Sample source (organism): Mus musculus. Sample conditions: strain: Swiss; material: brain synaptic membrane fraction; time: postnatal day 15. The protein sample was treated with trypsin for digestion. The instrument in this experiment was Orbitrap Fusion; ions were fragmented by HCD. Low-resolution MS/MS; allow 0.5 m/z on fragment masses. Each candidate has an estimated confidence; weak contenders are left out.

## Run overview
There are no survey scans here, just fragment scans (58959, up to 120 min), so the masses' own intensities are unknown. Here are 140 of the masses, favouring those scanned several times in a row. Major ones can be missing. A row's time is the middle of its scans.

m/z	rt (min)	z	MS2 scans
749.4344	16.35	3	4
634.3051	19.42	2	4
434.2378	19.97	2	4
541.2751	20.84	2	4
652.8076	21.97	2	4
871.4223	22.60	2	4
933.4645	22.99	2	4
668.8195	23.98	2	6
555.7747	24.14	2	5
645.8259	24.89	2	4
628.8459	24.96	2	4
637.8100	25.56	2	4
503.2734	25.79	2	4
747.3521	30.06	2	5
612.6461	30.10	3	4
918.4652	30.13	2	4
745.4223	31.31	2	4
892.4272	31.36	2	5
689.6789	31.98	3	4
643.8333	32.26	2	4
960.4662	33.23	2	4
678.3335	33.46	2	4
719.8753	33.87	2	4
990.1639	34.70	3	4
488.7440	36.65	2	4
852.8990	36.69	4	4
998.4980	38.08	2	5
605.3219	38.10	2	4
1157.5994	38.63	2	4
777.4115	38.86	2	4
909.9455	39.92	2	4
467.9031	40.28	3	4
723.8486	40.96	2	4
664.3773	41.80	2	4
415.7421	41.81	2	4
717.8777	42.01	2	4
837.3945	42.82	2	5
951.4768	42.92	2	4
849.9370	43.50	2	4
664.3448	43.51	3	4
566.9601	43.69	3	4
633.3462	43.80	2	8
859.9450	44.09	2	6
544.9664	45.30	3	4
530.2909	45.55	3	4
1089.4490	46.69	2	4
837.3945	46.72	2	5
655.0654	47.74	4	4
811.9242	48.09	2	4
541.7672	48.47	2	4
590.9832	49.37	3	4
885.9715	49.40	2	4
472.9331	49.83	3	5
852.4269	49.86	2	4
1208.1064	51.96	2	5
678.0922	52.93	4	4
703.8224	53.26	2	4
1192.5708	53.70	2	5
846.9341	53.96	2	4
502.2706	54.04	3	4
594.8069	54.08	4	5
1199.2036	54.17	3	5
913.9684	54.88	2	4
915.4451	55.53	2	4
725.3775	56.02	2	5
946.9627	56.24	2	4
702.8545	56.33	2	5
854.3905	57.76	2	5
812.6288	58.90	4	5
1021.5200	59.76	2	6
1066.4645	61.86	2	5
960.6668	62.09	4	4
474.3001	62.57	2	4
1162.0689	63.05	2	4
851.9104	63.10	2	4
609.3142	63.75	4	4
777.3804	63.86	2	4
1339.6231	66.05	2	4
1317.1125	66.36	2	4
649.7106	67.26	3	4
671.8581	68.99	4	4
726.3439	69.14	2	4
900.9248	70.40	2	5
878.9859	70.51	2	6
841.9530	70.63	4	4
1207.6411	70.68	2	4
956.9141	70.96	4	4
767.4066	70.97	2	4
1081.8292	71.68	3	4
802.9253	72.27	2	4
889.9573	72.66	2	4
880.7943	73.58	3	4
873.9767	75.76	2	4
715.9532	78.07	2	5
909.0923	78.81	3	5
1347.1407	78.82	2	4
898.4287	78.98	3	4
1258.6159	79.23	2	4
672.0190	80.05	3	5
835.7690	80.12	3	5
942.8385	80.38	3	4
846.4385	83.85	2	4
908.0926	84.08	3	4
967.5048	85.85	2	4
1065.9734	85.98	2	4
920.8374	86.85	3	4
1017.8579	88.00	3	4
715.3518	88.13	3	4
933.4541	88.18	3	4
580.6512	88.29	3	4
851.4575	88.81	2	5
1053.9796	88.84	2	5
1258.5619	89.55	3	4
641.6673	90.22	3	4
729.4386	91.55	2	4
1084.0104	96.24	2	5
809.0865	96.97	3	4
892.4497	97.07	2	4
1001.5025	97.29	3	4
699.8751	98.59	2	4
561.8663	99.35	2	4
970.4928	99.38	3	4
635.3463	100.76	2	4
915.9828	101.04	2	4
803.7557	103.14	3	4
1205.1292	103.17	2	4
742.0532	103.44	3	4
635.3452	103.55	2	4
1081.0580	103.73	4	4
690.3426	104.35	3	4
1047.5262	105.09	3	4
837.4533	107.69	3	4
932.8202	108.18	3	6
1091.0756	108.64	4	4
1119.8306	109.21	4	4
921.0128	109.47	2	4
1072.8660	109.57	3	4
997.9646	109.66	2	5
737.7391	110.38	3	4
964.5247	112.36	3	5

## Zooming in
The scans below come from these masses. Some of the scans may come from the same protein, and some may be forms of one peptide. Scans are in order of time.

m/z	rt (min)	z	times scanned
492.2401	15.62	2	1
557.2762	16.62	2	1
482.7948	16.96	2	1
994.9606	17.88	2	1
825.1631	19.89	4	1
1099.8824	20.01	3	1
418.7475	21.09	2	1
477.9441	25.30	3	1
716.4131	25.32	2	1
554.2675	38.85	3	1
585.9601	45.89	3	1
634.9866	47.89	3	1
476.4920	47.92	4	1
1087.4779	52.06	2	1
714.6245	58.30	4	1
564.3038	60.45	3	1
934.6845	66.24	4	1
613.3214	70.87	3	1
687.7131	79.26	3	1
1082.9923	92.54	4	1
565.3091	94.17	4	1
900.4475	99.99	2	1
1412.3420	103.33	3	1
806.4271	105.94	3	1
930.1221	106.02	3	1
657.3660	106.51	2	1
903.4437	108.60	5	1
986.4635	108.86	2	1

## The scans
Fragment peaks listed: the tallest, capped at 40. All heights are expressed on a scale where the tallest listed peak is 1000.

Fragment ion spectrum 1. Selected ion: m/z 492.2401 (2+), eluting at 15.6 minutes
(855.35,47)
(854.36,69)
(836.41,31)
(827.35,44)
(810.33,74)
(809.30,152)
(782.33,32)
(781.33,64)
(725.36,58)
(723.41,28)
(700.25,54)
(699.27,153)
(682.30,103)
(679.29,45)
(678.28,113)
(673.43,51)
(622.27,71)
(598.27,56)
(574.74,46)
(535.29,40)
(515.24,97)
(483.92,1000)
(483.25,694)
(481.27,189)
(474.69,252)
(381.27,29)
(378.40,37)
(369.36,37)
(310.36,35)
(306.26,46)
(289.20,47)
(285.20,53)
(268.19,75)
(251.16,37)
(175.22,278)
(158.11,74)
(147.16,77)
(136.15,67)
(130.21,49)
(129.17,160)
Putative IDs:
1. QRTEYMR (almost certain, 99%)
Matched peaks: 175.22 y_1, 306.26 y_2, 598.27 y_4, 699.27 y_5, 285.20 b_2, 515.24 b_4, 678.28 b_5, 809.30 b_6, 158.11 y_1-NH3, 289.20 y_2-NH3, 682.30 y_5-NH3, 268.19 b_2-NH3, 781.33 a_6, 483.25 prec-H2O++, 136.15 imm Y, 679.29 b_5 13C, 700.25 y_5 13C, 810.33 b_6 13C

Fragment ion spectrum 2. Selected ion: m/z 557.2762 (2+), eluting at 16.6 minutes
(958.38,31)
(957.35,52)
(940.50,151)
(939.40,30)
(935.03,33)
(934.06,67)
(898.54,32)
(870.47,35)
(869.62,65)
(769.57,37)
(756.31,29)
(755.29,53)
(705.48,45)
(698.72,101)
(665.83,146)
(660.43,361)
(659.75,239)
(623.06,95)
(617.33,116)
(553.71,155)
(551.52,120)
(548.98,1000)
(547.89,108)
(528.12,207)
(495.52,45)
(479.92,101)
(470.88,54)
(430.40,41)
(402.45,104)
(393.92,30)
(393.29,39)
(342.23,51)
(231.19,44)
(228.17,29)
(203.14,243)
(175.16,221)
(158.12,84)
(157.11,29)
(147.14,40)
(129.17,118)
Putative IDs: none found

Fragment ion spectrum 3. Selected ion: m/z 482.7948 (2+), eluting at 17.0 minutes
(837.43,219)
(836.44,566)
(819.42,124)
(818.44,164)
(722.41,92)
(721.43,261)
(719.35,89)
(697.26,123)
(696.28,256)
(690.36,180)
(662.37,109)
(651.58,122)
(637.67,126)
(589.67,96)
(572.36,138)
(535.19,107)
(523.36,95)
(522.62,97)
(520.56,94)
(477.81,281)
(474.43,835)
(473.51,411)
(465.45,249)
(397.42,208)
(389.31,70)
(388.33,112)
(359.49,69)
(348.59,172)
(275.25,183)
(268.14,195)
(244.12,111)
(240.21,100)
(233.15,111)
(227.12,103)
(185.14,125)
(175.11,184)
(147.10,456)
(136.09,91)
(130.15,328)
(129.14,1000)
Putative IDs:
1. KDSVFIKK (almost certain, 99%)
Matched peaks: 147.10 y_1, 275.25 y_2, 388.33 y_3, 535.19 y_4, 268.14 y_4++, 721.43 y_6, 836.44 y_7, 244.12 b_2, 690.36 b_6, 818.44 b_7, 129.14 y_1-H2O, 227.12 b_2-NH3, 662.37 a_6, 473.51 prec-H2O++, 722.41 y_6 13C, 837.43 y_7 13C

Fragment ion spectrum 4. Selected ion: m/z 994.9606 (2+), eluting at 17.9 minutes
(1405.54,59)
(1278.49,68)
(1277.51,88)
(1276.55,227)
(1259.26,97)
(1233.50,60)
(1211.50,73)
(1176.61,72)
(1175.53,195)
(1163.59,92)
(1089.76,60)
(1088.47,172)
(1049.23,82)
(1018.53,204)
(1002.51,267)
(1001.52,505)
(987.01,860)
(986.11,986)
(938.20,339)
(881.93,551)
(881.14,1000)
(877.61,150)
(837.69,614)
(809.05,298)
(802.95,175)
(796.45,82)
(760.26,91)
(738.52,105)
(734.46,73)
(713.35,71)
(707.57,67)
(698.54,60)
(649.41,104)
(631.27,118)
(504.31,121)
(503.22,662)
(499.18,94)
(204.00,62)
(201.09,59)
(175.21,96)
Putative IDs:
1. EVSGPNETSSPGSEKPSGSR (almost certain, 99%)
Matched peaks: 175.21 y_1, 503.22 y_5, 631.27 y_6, 1001.52 y_10, 1088.47 y_11, 1175.53 y_12, 1276.55 y_13, 1405.54 y_14, 809.05 y_16++, 837.69 y_17++, 881.14 y_18++, 713.35 b_7, 796.45 b_8-H2O, 1211.50 b_13-H2O, 201.09 a_2, 760.26 y_7 or y_15++, 986.11 prec-H2O++, 504.31 y_5 13C, 1002.51 y_10 13C, 1176.61 y_12 13C, 1277.51 y_13 13C

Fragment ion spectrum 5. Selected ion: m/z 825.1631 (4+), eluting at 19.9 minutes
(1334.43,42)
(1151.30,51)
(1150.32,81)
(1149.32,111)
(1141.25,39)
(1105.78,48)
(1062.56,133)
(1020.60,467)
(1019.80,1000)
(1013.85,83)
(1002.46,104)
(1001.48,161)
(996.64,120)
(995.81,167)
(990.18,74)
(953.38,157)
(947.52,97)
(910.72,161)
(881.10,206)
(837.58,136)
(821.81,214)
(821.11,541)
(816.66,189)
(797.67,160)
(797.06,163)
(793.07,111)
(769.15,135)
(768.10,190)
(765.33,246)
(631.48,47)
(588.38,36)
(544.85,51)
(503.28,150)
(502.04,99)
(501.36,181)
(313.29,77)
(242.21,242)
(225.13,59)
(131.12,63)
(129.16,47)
Compared with scan 4, this peptide measures about 1308.72 Da heavier. Recurring here: scan 4's y_5, y_6, y_10 and y_17++.
Putative IDs:
1. IQAQQQATKPSKEVSGPNETSSPGSEKPSGSR (highly likely, 90%)
Matched peaks: 503.28 y_5, 631.48 y_6, 1001.48 y_10, 501.36 y_10++, 544.85 y_11++, 588.38 y_12++, 837.58 y_17++, 910.72 y_27+++, 953.38 y_28+++, 995.81 y_29+++, 1019.80 y_30+++, 242.21 b_2, 313.29 b_3, 1105.78 b_21++, 1149.32 b_22++, 1334.43 b_26++, 225.13 b_2-NH3, 768.10 y_23+++ or b_7, 881.10 y_18++ or b_17-H2O++, 821.11 prec-H2O++++, 1002.46 y_10 13C

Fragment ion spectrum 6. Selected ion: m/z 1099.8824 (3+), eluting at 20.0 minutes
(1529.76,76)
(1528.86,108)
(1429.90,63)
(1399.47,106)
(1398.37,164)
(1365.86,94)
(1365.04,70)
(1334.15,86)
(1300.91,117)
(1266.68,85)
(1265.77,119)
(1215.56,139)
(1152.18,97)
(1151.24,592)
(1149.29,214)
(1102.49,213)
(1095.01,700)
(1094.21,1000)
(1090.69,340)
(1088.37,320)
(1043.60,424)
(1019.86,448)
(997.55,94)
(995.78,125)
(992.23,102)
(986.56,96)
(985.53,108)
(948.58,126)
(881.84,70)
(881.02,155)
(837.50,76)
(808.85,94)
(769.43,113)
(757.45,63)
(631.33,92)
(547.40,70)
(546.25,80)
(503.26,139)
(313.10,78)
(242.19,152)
The same neutral mass as scan 5, in a different charge state and at about the same time. Recurring here: that scan's b_3, b_22++, b_26++, y_5, y_6, y_17++, y_29+++ and y_30+++.
Putative IDs:
1. IQAQQQATKPSKEVSGPNETSSPGSEKPSGSR (highly likely, 90%)
Matched peaks: 503.26 y_5, 631.33 y_6, 1088.37 y_11, 808.85 y_16++, 837.50 y_17++, 1102.49 y_22++, 1151.24 y_23++, 1215.56 y_24++, 1265.77 y_25++, 1300.91 y_26++, 1365.04 y_27++, 995.78 y_29+++, 1528.86 y_30++, 1019.86 y_30+++, 242.19 b_2, 313.10 b_3, 997.55 b_9, 769.43 b_14++, 1149.29 b_22++, 1334.15 b_26++, 1398.37 b_27++, 881.02 y_18++ or b_17-H2O++, 1094.21 prec-H2O+++

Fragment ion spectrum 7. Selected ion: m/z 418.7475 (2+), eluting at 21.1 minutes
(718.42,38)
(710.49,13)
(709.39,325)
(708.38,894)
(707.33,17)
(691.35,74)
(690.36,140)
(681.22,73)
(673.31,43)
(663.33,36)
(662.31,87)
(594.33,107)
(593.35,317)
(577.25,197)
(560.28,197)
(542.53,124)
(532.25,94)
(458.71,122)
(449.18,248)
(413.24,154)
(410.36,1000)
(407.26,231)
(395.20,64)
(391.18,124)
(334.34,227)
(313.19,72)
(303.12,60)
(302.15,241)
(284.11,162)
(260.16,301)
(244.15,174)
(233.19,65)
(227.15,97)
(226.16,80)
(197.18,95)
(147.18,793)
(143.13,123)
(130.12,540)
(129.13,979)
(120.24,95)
Relative to scan 3, the neutral mass is about 128.09 Da lighter. Recurring here: scan 3's b_2, b_6 and y_1. Shifted by that mass: scan 3's y_3 to 260.16 (y_2 here), y_4 to 407.26 (y_3 here), y_6 to 593.35 (y_5 here), y_7 to 708.38 (y_6 here).
Putative IDs:
1. KDSVFIK (almost certain, 99%)
Matched peaks: 147.18 y_1, 260.16 y_2, 407.26 y_3, 593.35 y_5, 708.38 y_6, 244.15 b_2, 577.25 b_5, 690.36 b_6, 129.13 y_1-H2O, 226.16 b_2-H2O, 227.15 b_2-NH3, 313.19 b_3-H2O, 413.24 b_4-NH3, 560.28 b_5-NH3, 673.31 b_6-NH3, 594.33 y_5 13C, 709.39 y_6 13C

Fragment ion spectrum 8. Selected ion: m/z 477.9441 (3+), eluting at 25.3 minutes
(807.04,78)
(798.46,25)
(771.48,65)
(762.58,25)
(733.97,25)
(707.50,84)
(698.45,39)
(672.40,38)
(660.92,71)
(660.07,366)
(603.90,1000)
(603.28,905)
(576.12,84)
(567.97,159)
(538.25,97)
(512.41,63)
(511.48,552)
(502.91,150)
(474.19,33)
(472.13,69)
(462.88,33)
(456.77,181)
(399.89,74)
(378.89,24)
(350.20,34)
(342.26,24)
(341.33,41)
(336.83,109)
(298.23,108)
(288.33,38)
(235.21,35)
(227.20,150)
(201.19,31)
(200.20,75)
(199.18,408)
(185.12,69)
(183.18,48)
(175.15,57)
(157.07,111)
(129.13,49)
Putative IDs:
1. IIALPHDNRQVR (almost certain, 99%)
Matched peaks: 175.15 y_1, 672.40 y_5, 336.83 y_5++, 462.88 y_7++, 511.48 y_8++, 567.97 y_9++, 603.28 y_10++, 660.07 y_11++, 227.20 b_2, 298.23 b_3, 157.07 y_1-H2O, 199.18 a_2, 472.13 prec-H2O+++

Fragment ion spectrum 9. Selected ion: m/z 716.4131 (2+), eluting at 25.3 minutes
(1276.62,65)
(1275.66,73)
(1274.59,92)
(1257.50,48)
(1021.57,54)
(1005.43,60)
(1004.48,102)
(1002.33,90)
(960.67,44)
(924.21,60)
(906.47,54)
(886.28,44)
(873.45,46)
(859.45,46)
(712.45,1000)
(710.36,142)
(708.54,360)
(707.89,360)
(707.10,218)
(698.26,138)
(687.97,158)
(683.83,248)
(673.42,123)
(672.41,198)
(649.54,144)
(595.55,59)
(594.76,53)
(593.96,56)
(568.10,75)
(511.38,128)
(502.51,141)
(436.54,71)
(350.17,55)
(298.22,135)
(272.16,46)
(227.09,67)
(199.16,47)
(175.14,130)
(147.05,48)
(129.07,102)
The same neutral mass as scan 8, at another charge and at about the same time. Shared peaks include that scan's b_2, b_3, y_1, y_5, y_8++ and y_9++.
Putative IDs:
1. IIALPHDNRQVR (almost certain, 99%)
Matched peaks: 175.14 y_1, 672.41 y_5, 1021.57 y_8, 511.38 y_8++, 568.10 y_9++, 227.09 b_2, 298.22 b_3, 1257.50 b_11, 906.47 y_7-H2O, 1004.48 y_8-NH3, 502.51 y_8-H2O++, 199.16 a_2, 707.89 prec-H2O++, 1005.43 y_8-NH3 13C

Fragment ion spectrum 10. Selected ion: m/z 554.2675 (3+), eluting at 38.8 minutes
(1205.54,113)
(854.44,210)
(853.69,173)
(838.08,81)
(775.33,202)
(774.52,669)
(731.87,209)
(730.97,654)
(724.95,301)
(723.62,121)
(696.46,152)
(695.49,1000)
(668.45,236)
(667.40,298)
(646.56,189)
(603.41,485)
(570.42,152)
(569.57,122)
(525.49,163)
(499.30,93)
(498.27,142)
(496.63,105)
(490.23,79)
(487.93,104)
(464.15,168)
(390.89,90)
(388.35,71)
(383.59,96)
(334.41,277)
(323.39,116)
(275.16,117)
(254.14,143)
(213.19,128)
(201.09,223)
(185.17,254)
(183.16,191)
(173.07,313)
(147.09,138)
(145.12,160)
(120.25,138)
Putative IDs:
1. ISAPSPEEKEEWMK (almost certain, 99%)
Matched peaks: 147.09 y_1, 464.15 y_3, 490.23 y_7++, 1205.54 y_9, 603.41 y_9++, 695.49 y_11++, 730.97 y_12++, 487.93 y_12+++, 774.52 y_13++, 201.09 b_2, 183.16 b_2-H2O, 254.14 b_3-H2O, 173.07 a_2

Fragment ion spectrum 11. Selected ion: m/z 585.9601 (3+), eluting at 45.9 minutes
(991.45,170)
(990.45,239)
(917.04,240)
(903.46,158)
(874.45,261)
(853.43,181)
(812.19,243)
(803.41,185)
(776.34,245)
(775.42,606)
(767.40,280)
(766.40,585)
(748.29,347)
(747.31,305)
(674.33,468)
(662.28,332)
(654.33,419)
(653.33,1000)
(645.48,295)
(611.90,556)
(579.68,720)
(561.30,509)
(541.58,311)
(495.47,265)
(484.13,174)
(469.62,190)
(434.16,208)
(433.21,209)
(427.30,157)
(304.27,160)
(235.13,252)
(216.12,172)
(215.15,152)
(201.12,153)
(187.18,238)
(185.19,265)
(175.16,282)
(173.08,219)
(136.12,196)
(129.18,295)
Putative IDs:
1. REYGFISQTLQEER (almost certain, 99%)
Matched peaks: 175.16 y_1, 304.27 y_2, 433.21 y_3, 561.30 y_4, 674.33 y_5, 775.42 y_6, 903.46 y_7, 990.45 y_8, 653.33 b_5, 766.40 b_6, 853.43 b_7, 427.30 b_7++, 541.58 b_9++, 662.28 b_11++, 645.48 y_11-H2O++, 129.18 a_1, 136.12 imm Y, 767.40 b_6 13C, 776.34 y_6 13C, 991.45 y_8 13C

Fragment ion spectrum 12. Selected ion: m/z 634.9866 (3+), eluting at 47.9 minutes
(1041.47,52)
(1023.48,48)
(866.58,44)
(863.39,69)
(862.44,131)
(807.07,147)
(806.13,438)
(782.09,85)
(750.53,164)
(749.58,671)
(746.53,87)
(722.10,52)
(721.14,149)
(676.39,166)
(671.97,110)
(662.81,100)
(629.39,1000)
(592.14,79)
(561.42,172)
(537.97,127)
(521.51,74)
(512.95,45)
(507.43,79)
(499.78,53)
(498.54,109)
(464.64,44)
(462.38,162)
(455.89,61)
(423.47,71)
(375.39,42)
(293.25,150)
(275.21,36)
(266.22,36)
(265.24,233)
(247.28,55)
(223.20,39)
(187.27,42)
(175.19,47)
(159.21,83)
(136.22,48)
Putative IDs:
1. EYIGHRDGIWDVSVTR (almost certain, 99%)
Matched peaks: 175.19 y_1, 375.39 y_3, 462.38 y_4, 561.42 y_5, 676.39 y_6, 862.44 y_7, 721.14 y_12++, 749.58 y_13++, 806.13 y_14++, 592.14 y_15+++, 293.25 b_2, 464.64 b_8++, 1041.47 b_9, 521.51 b_9++, 671.97 b_11++, 275.21 b_2-H2O, 455.89 b_8-H2O++, 1023.48 b_9-H2O, 662.81 b_11-H2O++, 265.24 a_2, 629.39 prec-H2O+++, 136.22 imm Y, 159.21 imm W, 863.39 y_7 13C

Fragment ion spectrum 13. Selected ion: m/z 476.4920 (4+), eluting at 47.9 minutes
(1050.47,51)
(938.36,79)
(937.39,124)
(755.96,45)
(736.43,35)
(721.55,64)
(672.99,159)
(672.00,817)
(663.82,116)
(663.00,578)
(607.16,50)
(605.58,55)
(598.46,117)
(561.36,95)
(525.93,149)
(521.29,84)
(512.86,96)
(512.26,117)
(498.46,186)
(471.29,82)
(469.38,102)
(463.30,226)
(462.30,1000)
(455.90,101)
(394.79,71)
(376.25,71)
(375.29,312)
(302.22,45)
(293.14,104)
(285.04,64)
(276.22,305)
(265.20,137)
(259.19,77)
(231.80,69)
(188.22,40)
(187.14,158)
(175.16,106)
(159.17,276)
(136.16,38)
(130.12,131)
The same neutral mass as scan 12, at another charge and at about the same time. The peaks in common include that scan's b_2, b_9++, b_11++, y_1, y_3, y_4 and y_5.
Putative IDs:
1. EYIGHRDGIWDVSVTR (almost certain, 99%)
Matched peaks: 175.16 y_1, 276.22 y_2, 375.29 y_3, 462.30 y_4, 231.80 y_4++, 561.36 y_5, 293.14 b_2, 521.29 b_9++, 672.00 b_11++, 259.19 y_2-NH3, 455.90 b_8-H2O++, 512.26 b_9-H2O++, 663.00 b_11-H2O++, 755.96 b_13-H2O++, 265.20 a_2, 136.16 imm Y, 159.17 imm W, 376.25 y_3 13C

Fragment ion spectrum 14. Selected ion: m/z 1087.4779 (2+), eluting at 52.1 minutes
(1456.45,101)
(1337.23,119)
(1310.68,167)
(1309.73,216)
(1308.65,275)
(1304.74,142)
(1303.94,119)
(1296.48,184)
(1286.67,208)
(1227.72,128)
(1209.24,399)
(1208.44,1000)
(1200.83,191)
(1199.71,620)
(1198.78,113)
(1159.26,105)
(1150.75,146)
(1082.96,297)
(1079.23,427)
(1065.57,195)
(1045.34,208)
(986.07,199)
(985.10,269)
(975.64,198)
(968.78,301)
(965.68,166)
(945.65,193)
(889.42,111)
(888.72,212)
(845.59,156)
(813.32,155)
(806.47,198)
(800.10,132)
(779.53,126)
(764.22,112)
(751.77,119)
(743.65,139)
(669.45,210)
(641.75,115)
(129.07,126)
Putative IDs: unidentified

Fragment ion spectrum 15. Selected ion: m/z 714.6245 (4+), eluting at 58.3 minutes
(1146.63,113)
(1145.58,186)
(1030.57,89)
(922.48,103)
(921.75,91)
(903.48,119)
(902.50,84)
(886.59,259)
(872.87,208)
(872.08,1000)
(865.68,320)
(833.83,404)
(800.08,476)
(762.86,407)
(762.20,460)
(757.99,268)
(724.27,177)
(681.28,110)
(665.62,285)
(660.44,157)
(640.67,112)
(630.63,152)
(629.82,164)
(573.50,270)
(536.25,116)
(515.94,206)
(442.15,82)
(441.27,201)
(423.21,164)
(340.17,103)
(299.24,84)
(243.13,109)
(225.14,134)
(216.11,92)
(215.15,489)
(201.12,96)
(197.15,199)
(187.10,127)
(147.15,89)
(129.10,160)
Putative IDs:
1. EIDTLNERLAGEGQAIDGAELSKGQLK (almost certain, 99%)
Matched peaks: 147.15 y_1, 573.50 y_5, 660.44 y_6, 902.50 y_8, 1030.57 y_10, 515.94 y_10++, 1145.58 y_11, 665.62 y_13++, 757.99 y_15++, 886.59 y_18++, 681.28 y_20+++, 724.27 y_21+++, 762.20 y_22+++, 833.83 y_24+++, 872.08 y_25+++, 243.13 b_2, 129.10 y_1-H2O, 225.14 b_2-H2O, 340.17 b_3-H2O, 441.27 b_4-H2O, 215.15 a_2, 442.15 b_4-H2O 13C, 1146.63 y_11 13C

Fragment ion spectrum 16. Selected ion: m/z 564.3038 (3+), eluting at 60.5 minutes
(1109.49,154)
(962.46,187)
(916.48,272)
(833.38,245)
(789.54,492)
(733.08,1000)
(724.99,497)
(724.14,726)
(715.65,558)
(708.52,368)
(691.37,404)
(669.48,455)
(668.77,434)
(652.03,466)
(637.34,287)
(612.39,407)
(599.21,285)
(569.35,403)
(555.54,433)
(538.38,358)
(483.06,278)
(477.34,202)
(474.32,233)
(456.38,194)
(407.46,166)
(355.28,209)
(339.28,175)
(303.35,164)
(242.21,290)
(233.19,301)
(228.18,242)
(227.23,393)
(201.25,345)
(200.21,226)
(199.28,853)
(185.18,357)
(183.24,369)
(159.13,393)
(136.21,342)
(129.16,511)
Putative IDs:
1. ILQLNFEAAMQEKR (almost certain, 99%)
Matched peaks: 303.35 y_2, 691.37 y_5, 833.38 y_7, 962.46 y_8, 1109.49 y_9, 555.54 y_9++, 612.39 y_10++, 668.77 y_11++, 733.08 y_12++, 789.54 y_13++, 227.23 b_2, 355.28 b_3, 483.06 y_12-H2O+++, 456.38 b_8-H2O++, 199.28 a_2

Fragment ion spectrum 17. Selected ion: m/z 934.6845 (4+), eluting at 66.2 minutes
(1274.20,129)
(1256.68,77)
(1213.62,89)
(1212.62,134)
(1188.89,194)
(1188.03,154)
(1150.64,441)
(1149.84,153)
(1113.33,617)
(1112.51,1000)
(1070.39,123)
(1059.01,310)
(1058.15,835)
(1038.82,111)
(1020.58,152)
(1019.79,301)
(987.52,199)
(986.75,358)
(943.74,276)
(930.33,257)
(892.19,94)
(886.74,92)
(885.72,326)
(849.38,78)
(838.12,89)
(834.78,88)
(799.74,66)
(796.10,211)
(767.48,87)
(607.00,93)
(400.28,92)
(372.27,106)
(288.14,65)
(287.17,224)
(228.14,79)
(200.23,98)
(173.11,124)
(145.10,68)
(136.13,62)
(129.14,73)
Putative IDs:
1. TANLYDVETSELVHSLTGHDQELTHCCTHPTQR (highly likely, 90%)
Matched peaks: 834.78 y_14++, 1038.82 y_18++, 1150.64 y_30+++, 1188.89 y_31+++, 173.11 b_2, 287.17 b_3, 400.28 b_4, 885.72 b_24+++, 1188.03 b_32+++, 145.10 a_2, 372.27 a_4, 930.33 prec-H2O++++, 136.13 imm Y

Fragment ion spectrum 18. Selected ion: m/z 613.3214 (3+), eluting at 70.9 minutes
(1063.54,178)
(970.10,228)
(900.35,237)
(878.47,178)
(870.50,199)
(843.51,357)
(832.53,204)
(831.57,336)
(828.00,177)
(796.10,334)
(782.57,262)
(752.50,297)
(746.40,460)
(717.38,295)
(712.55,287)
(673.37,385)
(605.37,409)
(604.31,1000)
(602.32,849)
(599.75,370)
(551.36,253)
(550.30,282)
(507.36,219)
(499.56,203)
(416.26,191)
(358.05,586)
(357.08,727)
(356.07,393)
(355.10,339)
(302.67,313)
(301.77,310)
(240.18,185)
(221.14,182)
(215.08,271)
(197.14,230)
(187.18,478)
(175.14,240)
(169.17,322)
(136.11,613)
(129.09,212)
Putative IDs:
1. TIGSTYMAAVGLAPTAGTR (highly likely, 90%)
Matched peaks: 175.14 y_1, 602.32 y_6, 301.77 y_6++, 673.37 y_7, 843.51 y_9, 507.36 y_11++, 215.08 b_2, 197.14 b_2-H2O, 878.47 b_9-H2O, 187.18 a_2, 136.11 imm Y

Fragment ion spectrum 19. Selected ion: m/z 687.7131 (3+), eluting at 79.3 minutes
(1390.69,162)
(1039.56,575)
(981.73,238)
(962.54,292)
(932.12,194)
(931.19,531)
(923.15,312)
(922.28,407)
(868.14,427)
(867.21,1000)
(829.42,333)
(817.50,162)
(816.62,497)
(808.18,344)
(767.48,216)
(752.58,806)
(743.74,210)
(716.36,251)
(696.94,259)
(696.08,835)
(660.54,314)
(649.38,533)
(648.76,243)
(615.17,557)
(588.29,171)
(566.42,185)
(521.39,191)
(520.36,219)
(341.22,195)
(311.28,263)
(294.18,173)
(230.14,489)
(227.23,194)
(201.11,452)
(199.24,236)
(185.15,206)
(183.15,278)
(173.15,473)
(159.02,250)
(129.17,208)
Putative IDs:
1. VTQTQLAEDIEALKVQFK (almost certain, 99%)
Matched peaks: 294.18 y_2, 649.38 y_5, 962.54 y_8, 660.54 y_11++, 1390.69 y_12, 696.08 y_12++, 752.58 y_13++, 816.62 y_14++, 867.21 y_15++, 931.19 y_16++, 981.73 y_17++, 201.11 b_2, 615.17 b_11++, 129.17 y_1-H2O, 183.15 b_2-H2O, 311.28 b_3-H2O, 173.15 a_2, 743.74 y_13-H2O++ or y_13-NH3++

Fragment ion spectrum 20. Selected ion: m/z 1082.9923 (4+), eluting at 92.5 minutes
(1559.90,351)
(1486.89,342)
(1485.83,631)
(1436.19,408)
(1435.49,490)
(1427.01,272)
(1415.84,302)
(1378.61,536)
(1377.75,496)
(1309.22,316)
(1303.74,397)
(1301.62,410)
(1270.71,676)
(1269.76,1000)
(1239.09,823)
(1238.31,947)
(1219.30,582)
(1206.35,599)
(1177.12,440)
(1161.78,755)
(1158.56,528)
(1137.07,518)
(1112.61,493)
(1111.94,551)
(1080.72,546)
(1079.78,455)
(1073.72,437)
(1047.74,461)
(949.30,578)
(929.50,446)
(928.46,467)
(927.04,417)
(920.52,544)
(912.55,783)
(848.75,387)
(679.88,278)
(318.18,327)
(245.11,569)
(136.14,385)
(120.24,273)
Putative IDs:
1. VAFFGQAAQYQFTDSETDVEGFFEDEDGKEYIYKEPK at M+1 (highly likely, 85%)
Matched peaks: 1047.74 y_17++, 1111.94 y_18++, 1161.78 y_19++, 1219.30 y_20++, 1377.75 y_23++, 1435.49 y_24++, 1485.83 y_25++, 1137.07 y_28+++, 318.18 b_3, 920.52 b_9, 679.88 b_12++, 1415.84 b_25++, 1427.01 y_24-NH3++, 1269.76 y_21++ or y_32+++, 120.24 imm F, 136.14 imm Y

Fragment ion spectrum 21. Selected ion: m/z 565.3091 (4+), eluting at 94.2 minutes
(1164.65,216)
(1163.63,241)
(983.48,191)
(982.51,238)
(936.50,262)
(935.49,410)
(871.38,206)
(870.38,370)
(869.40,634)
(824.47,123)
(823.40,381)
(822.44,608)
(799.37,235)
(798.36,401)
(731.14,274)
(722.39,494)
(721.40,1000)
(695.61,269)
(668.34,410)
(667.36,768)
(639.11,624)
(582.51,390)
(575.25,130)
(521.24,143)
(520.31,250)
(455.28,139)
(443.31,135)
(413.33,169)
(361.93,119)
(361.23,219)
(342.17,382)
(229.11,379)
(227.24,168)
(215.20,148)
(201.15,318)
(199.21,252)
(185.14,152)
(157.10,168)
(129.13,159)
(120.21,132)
Putative IDs:
1. KEVYFMAIIDILTPYDAKK (almost certain, 99%)
Matched peaks: 721.40 y_6, 361.23 y_6++, 822.44 y_7, 935.49 y_8, 1163.63 y_10, 582.51 y_10++, 639.11 y_11++, 695.61 y_12++, 731.14 y_13++, 520.31 b_4, 667.36 b_5, 798.36 b_6, 869.40 b_7, 982.51 b_8, 129.13 y_1-H2O, 443.31 y_4-H2O, 120.21 imm F, 668.34 b_5 13C, 722.39 y_6 13C, 799.37 b_6 13C, 823.40 y_7 13C, 870.38 b_7 13C, 936.50 y_8 13C, 983.48 b_8 13C, 1164.65 y_10 13C

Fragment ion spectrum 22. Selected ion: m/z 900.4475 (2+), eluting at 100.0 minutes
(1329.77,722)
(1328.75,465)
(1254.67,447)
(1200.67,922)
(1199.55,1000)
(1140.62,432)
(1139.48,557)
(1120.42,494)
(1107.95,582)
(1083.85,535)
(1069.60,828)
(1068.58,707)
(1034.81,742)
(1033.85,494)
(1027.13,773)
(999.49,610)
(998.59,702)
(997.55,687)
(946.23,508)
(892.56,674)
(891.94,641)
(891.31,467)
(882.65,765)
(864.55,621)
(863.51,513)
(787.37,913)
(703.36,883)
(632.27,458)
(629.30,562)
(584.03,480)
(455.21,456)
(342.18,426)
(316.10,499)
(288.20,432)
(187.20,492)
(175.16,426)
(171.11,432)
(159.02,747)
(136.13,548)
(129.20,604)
Putative IDs:
1. QTELEMADLNFFTLK (highly likely, 90%)
Matched peaks: 882.65 y_7, 997.55 y_8, 1068.58 y_9, 1199.55 y_10, 1328.75 y_11, 129.20 y_1-H2O, 342.18 b_3-NH3, 455.21 b_4-NH3, 891.31 prec-H2O++, 1200.67 y_10 13C

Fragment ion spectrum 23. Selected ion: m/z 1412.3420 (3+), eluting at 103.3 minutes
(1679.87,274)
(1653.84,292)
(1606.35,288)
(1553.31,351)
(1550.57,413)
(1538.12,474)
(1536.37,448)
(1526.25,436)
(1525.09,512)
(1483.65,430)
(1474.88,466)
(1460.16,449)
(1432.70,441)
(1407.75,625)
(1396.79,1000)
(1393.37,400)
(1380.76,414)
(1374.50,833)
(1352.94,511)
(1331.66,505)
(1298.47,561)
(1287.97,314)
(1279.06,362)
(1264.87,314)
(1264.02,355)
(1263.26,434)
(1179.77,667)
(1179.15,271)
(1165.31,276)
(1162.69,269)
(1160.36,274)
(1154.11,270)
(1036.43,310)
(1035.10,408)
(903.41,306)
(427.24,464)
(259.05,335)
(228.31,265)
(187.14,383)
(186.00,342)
Putative IDs: no reliable match

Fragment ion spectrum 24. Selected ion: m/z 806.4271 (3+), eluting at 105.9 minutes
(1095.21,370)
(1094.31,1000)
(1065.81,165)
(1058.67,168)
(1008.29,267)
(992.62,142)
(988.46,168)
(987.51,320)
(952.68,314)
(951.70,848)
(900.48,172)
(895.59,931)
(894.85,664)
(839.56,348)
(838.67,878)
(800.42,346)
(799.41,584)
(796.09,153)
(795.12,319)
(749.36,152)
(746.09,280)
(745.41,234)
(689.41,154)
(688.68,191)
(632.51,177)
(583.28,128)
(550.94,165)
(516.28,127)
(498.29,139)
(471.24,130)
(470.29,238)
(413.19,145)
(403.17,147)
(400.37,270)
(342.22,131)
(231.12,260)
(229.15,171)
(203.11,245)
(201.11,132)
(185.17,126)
Putative IDs:
1. DLLGAISGIASPYTASTPNINSVR (highly likely, 90%)
Matched peaks: 799.41 y_7, 400.37 y_7++, 900.48 y_8, 987.51 y_9, 1058.67 y_10, 229.15 b_2, 342.22 b_3, 470.29 b_5, 583.28 b_6, 201.11 a_2, 800.42 y_7 13C, 988.46 y_9 13C

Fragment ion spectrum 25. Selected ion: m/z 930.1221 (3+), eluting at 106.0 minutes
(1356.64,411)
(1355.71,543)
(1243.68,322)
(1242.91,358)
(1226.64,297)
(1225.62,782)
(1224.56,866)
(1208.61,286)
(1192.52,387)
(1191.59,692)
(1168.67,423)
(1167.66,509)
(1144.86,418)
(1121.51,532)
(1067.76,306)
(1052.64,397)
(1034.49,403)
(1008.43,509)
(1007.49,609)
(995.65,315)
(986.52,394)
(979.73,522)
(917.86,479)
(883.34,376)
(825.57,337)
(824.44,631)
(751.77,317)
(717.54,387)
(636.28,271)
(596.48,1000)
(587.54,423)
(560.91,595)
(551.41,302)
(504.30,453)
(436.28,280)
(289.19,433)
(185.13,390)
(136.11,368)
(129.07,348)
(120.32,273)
Putative IDs:
1. NTRGQTAYDIALEMGDDLTSSLFAAK (highly likely, 90%)
Matched peaks: 289.19 y_3, 436.28 y_4, 636.28 y_6, 824.44 y_8, 1052.64 y_10, 1167.66 y_11, 1224.56 y_12, 1355.71 y_13, 1208.61 y_23++, 1007.49 b_9, 504.30 b_9++, 560.91 b_10++, 1191.59 b_11, 596.48 b_11++, 717.54 b_13++, 129.07 y_1-H2O, 120.32 imm F, 136.11 imm Y, 825.57 y_8 13C, 1168.67 y_11 13C, 1192.52 b_11 13C, 1225.62 y_12 13C, 1356.64 y_13 13C

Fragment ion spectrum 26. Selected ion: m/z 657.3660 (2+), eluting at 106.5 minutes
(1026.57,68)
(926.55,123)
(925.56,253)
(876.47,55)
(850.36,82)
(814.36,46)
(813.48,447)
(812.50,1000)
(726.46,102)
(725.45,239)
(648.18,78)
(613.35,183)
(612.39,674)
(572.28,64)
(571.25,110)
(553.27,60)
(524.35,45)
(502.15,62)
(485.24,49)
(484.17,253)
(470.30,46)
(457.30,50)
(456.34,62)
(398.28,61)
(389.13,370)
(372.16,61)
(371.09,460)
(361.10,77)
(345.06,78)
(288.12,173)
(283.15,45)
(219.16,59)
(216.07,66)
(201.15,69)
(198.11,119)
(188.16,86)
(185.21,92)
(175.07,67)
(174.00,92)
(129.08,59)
Putative IDs:
1. [Acetyl]-MNTLSLPLNIR (almost certain, 99%)
Matched peaks: 175.07 y_1, 612.39 y_5, 725.45 y_6, 812.50 y_7, 925.56 y_8, 174.00 b_1, 389.13 b_3, 502.15 b_4, 371.09 b_3-H2O, 484.17 b_4-H2O, 571.25 b_5-H2O, 361.10 a_3, 288.12 b_2 or y_2, 613.35 y_5 13C, 726.46 y_6 13C, 813.48 y_7 13C, 926.55 y_8 13C

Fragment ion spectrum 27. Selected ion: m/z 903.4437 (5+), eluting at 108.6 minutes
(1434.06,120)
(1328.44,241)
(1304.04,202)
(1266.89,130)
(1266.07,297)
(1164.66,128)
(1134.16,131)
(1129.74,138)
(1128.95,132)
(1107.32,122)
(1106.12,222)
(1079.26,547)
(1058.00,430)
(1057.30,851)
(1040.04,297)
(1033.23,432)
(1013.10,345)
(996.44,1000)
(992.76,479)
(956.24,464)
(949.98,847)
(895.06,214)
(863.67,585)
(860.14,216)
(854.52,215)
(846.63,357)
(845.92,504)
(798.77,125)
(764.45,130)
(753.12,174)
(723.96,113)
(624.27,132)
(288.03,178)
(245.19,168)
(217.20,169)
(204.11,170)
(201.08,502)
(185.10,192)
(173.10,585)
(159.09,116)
Putative IDs:
1. SLSPFWGEEYTVHLPLDFHHLAFYVLDEDTVGHDDIIGK at M+1 (highly likely, 90%)
Matched peaks: 204.11 y_2, 854.52 y_8, 895.06 y_16++, 1328.44 y_23++, 1434.06 y_25++, 956.24 y_25+++, 1106.12 y_29+++, 201.08 b_2, 288.03 b_3, 1033.23 b_9, 996.44 b_25+++, 173.10 a_2, 753.12 y_20+++ or b_19+++, 798.77 y_21+++ or b_20+++, 1128.95 y_20++ or b_19++, 159.09 imm W

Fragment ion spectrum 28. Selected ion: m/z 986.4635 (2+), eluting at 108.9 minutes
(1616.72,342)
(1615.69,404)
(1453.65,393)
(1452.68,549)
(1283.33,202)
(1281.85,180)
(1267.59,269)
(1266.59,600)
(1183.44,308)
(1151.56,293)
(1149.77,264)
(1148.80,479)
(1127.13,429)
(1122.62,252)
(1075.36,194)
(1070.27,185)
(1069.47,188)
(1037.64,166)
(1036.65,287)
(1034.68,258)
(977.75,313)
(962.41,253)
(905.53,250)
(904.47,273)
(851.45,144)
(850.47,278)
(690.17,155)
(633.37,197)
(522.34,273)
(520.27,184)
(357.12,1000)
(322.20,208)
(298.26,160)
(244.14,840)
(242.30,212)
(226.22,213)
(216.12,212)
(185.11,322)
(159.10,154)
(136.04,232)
Putative IDs:
1. NEIYWDDWSQLSIFR (almost certain, 99%)
Matched peaks: 322.20 y_2, 522.34 y_4, 850.47 y_7, 1036.65 y_8, 1151.56 y_9, 1266.59 y_10, 1452.68 y_11, 1615.69 y_12, 244.14 b_2, 357.12 b_3, 520.27 b_4, 1122.62 b_8, 226.22 b_2-H2O, 216.12 a_2, 977.75 prec-H2O++, 136.04 imm Y, 159.10 imm W, 851.45 y_7 13C, 1037.64 y_8 13C, 1267.59 y_10 13C, 1453.65 y_11 13C, 1616.72 y_12 13C

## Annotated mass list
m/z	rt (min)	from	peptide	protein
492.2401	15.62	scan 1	QRTEYMR	Srcin1
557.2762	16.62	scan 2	unknown	-
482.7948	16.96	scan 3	KDSVFIKK	Srcin1
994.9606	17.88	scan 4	EVSGPNETSSPGSEKPSGSR	Srcin1
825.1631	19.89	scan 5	IQAQQQATKPSKEVSGPNETSSPGSEKPSGSR	Srcin1
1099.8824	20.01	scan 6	IQAQQQATKPSKEVSGPNETSSPGSEKPSGSR	Srcin1
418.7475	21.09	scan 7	KDSVFIK	Srcin1
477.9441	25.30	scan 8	IIALPHDNRQVR	Wdr37
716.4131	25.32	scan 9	IIALPHDNRQVR	Wdr37
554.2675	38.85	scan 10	ISAPSPEEKEEWMK	Cyth3
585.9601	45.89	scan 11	REYGFISQTLQEER	Tmcc3
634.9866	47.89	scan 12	EYIGHRDGIWDVSVTR	Wdr37
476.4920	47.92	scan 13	EYIGHRDGIWDVSVTR	Wdr37
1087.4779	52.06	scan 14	unknown	-
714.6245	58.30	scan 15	EIDTLNERLAGEGQAIDGAELSKGQLK	Wdr37
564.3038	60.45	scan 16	ILQLNFEAAMQEKR	Dock9
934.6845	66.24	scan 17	TANLYDVETSELVHSLTGHDQELTHCCTHPTQR	Wdr37
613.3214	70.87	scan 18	TIGSTYMAAVGLAPTAGTR	Adcy1
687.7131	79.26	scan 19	VTQTQLAEDIEALKVQFK	Tmcc3
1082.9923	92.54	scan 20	VAFFGQAAQYQFTDSETDVEGFFEDEDGKEYIYKEPK at M+1	Dock9
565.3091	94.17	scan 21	KEVYFMAIIDILTPYDAKK	Pip4k2b
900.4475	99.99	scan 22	QTELEMADLNFFTLK	Adcy1
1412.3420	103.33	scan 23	unknown	-
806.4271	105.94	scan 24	DLLGAISGIASPYTASTPNINSVR	Dock9
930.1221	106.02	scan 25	NTRGQTAYDIALEMGDDLTSSLFAAK	Dzank1
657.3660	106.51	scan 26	[Acetyl]-MNTLSLPLNIR	Tmcc3
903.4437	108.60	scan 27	SLSPFWGEEYTVHLPLDFHHLAFYVLDEDTVGHDDIIGK at M+1	Rasal1
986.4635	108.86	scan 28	NEIYWDDWSQLSIFR	Sorl1

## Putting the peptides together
- Scans 1, 3, 4, 5, 6 and 7: 5 peptides of SRC kinase signaling inhibitor 1 (Srcin1, Q9QWI6). These scans cover residues 1100-1107 and 1194-1232 of its 1250 residues.
- Scans 8, 9, 12, 13, 15 and 17: 4 peptides of WD repeat-containing protein 37 (Wdr37, Q8CBE3). These scans cover residues 82-108, 151-166, 306-338 and 424-435 of its 496 residues.
- Scans 11, 19 and 26: 3 peptides of Transmembrane and coiled-coil domain protein 3 (Tmcc3, Q8R310). These scans cover residues 32-42 and 299-330 of its 477 residues.
- Scans 16, 20 and 24: 3 peptides of Dedicator of cytokinesis protein 9 (Dock9, Q8BIK4). These scans cover residues 290-303, 1234-1257 and 1771-1807 of its 2055 residues.
- Scans 18 and 22: 2 peptides of Adenylate cyclase type 1 (Adcy1, O88444). These scans cover residues 576-590 and 920-938 of its 1118 residues.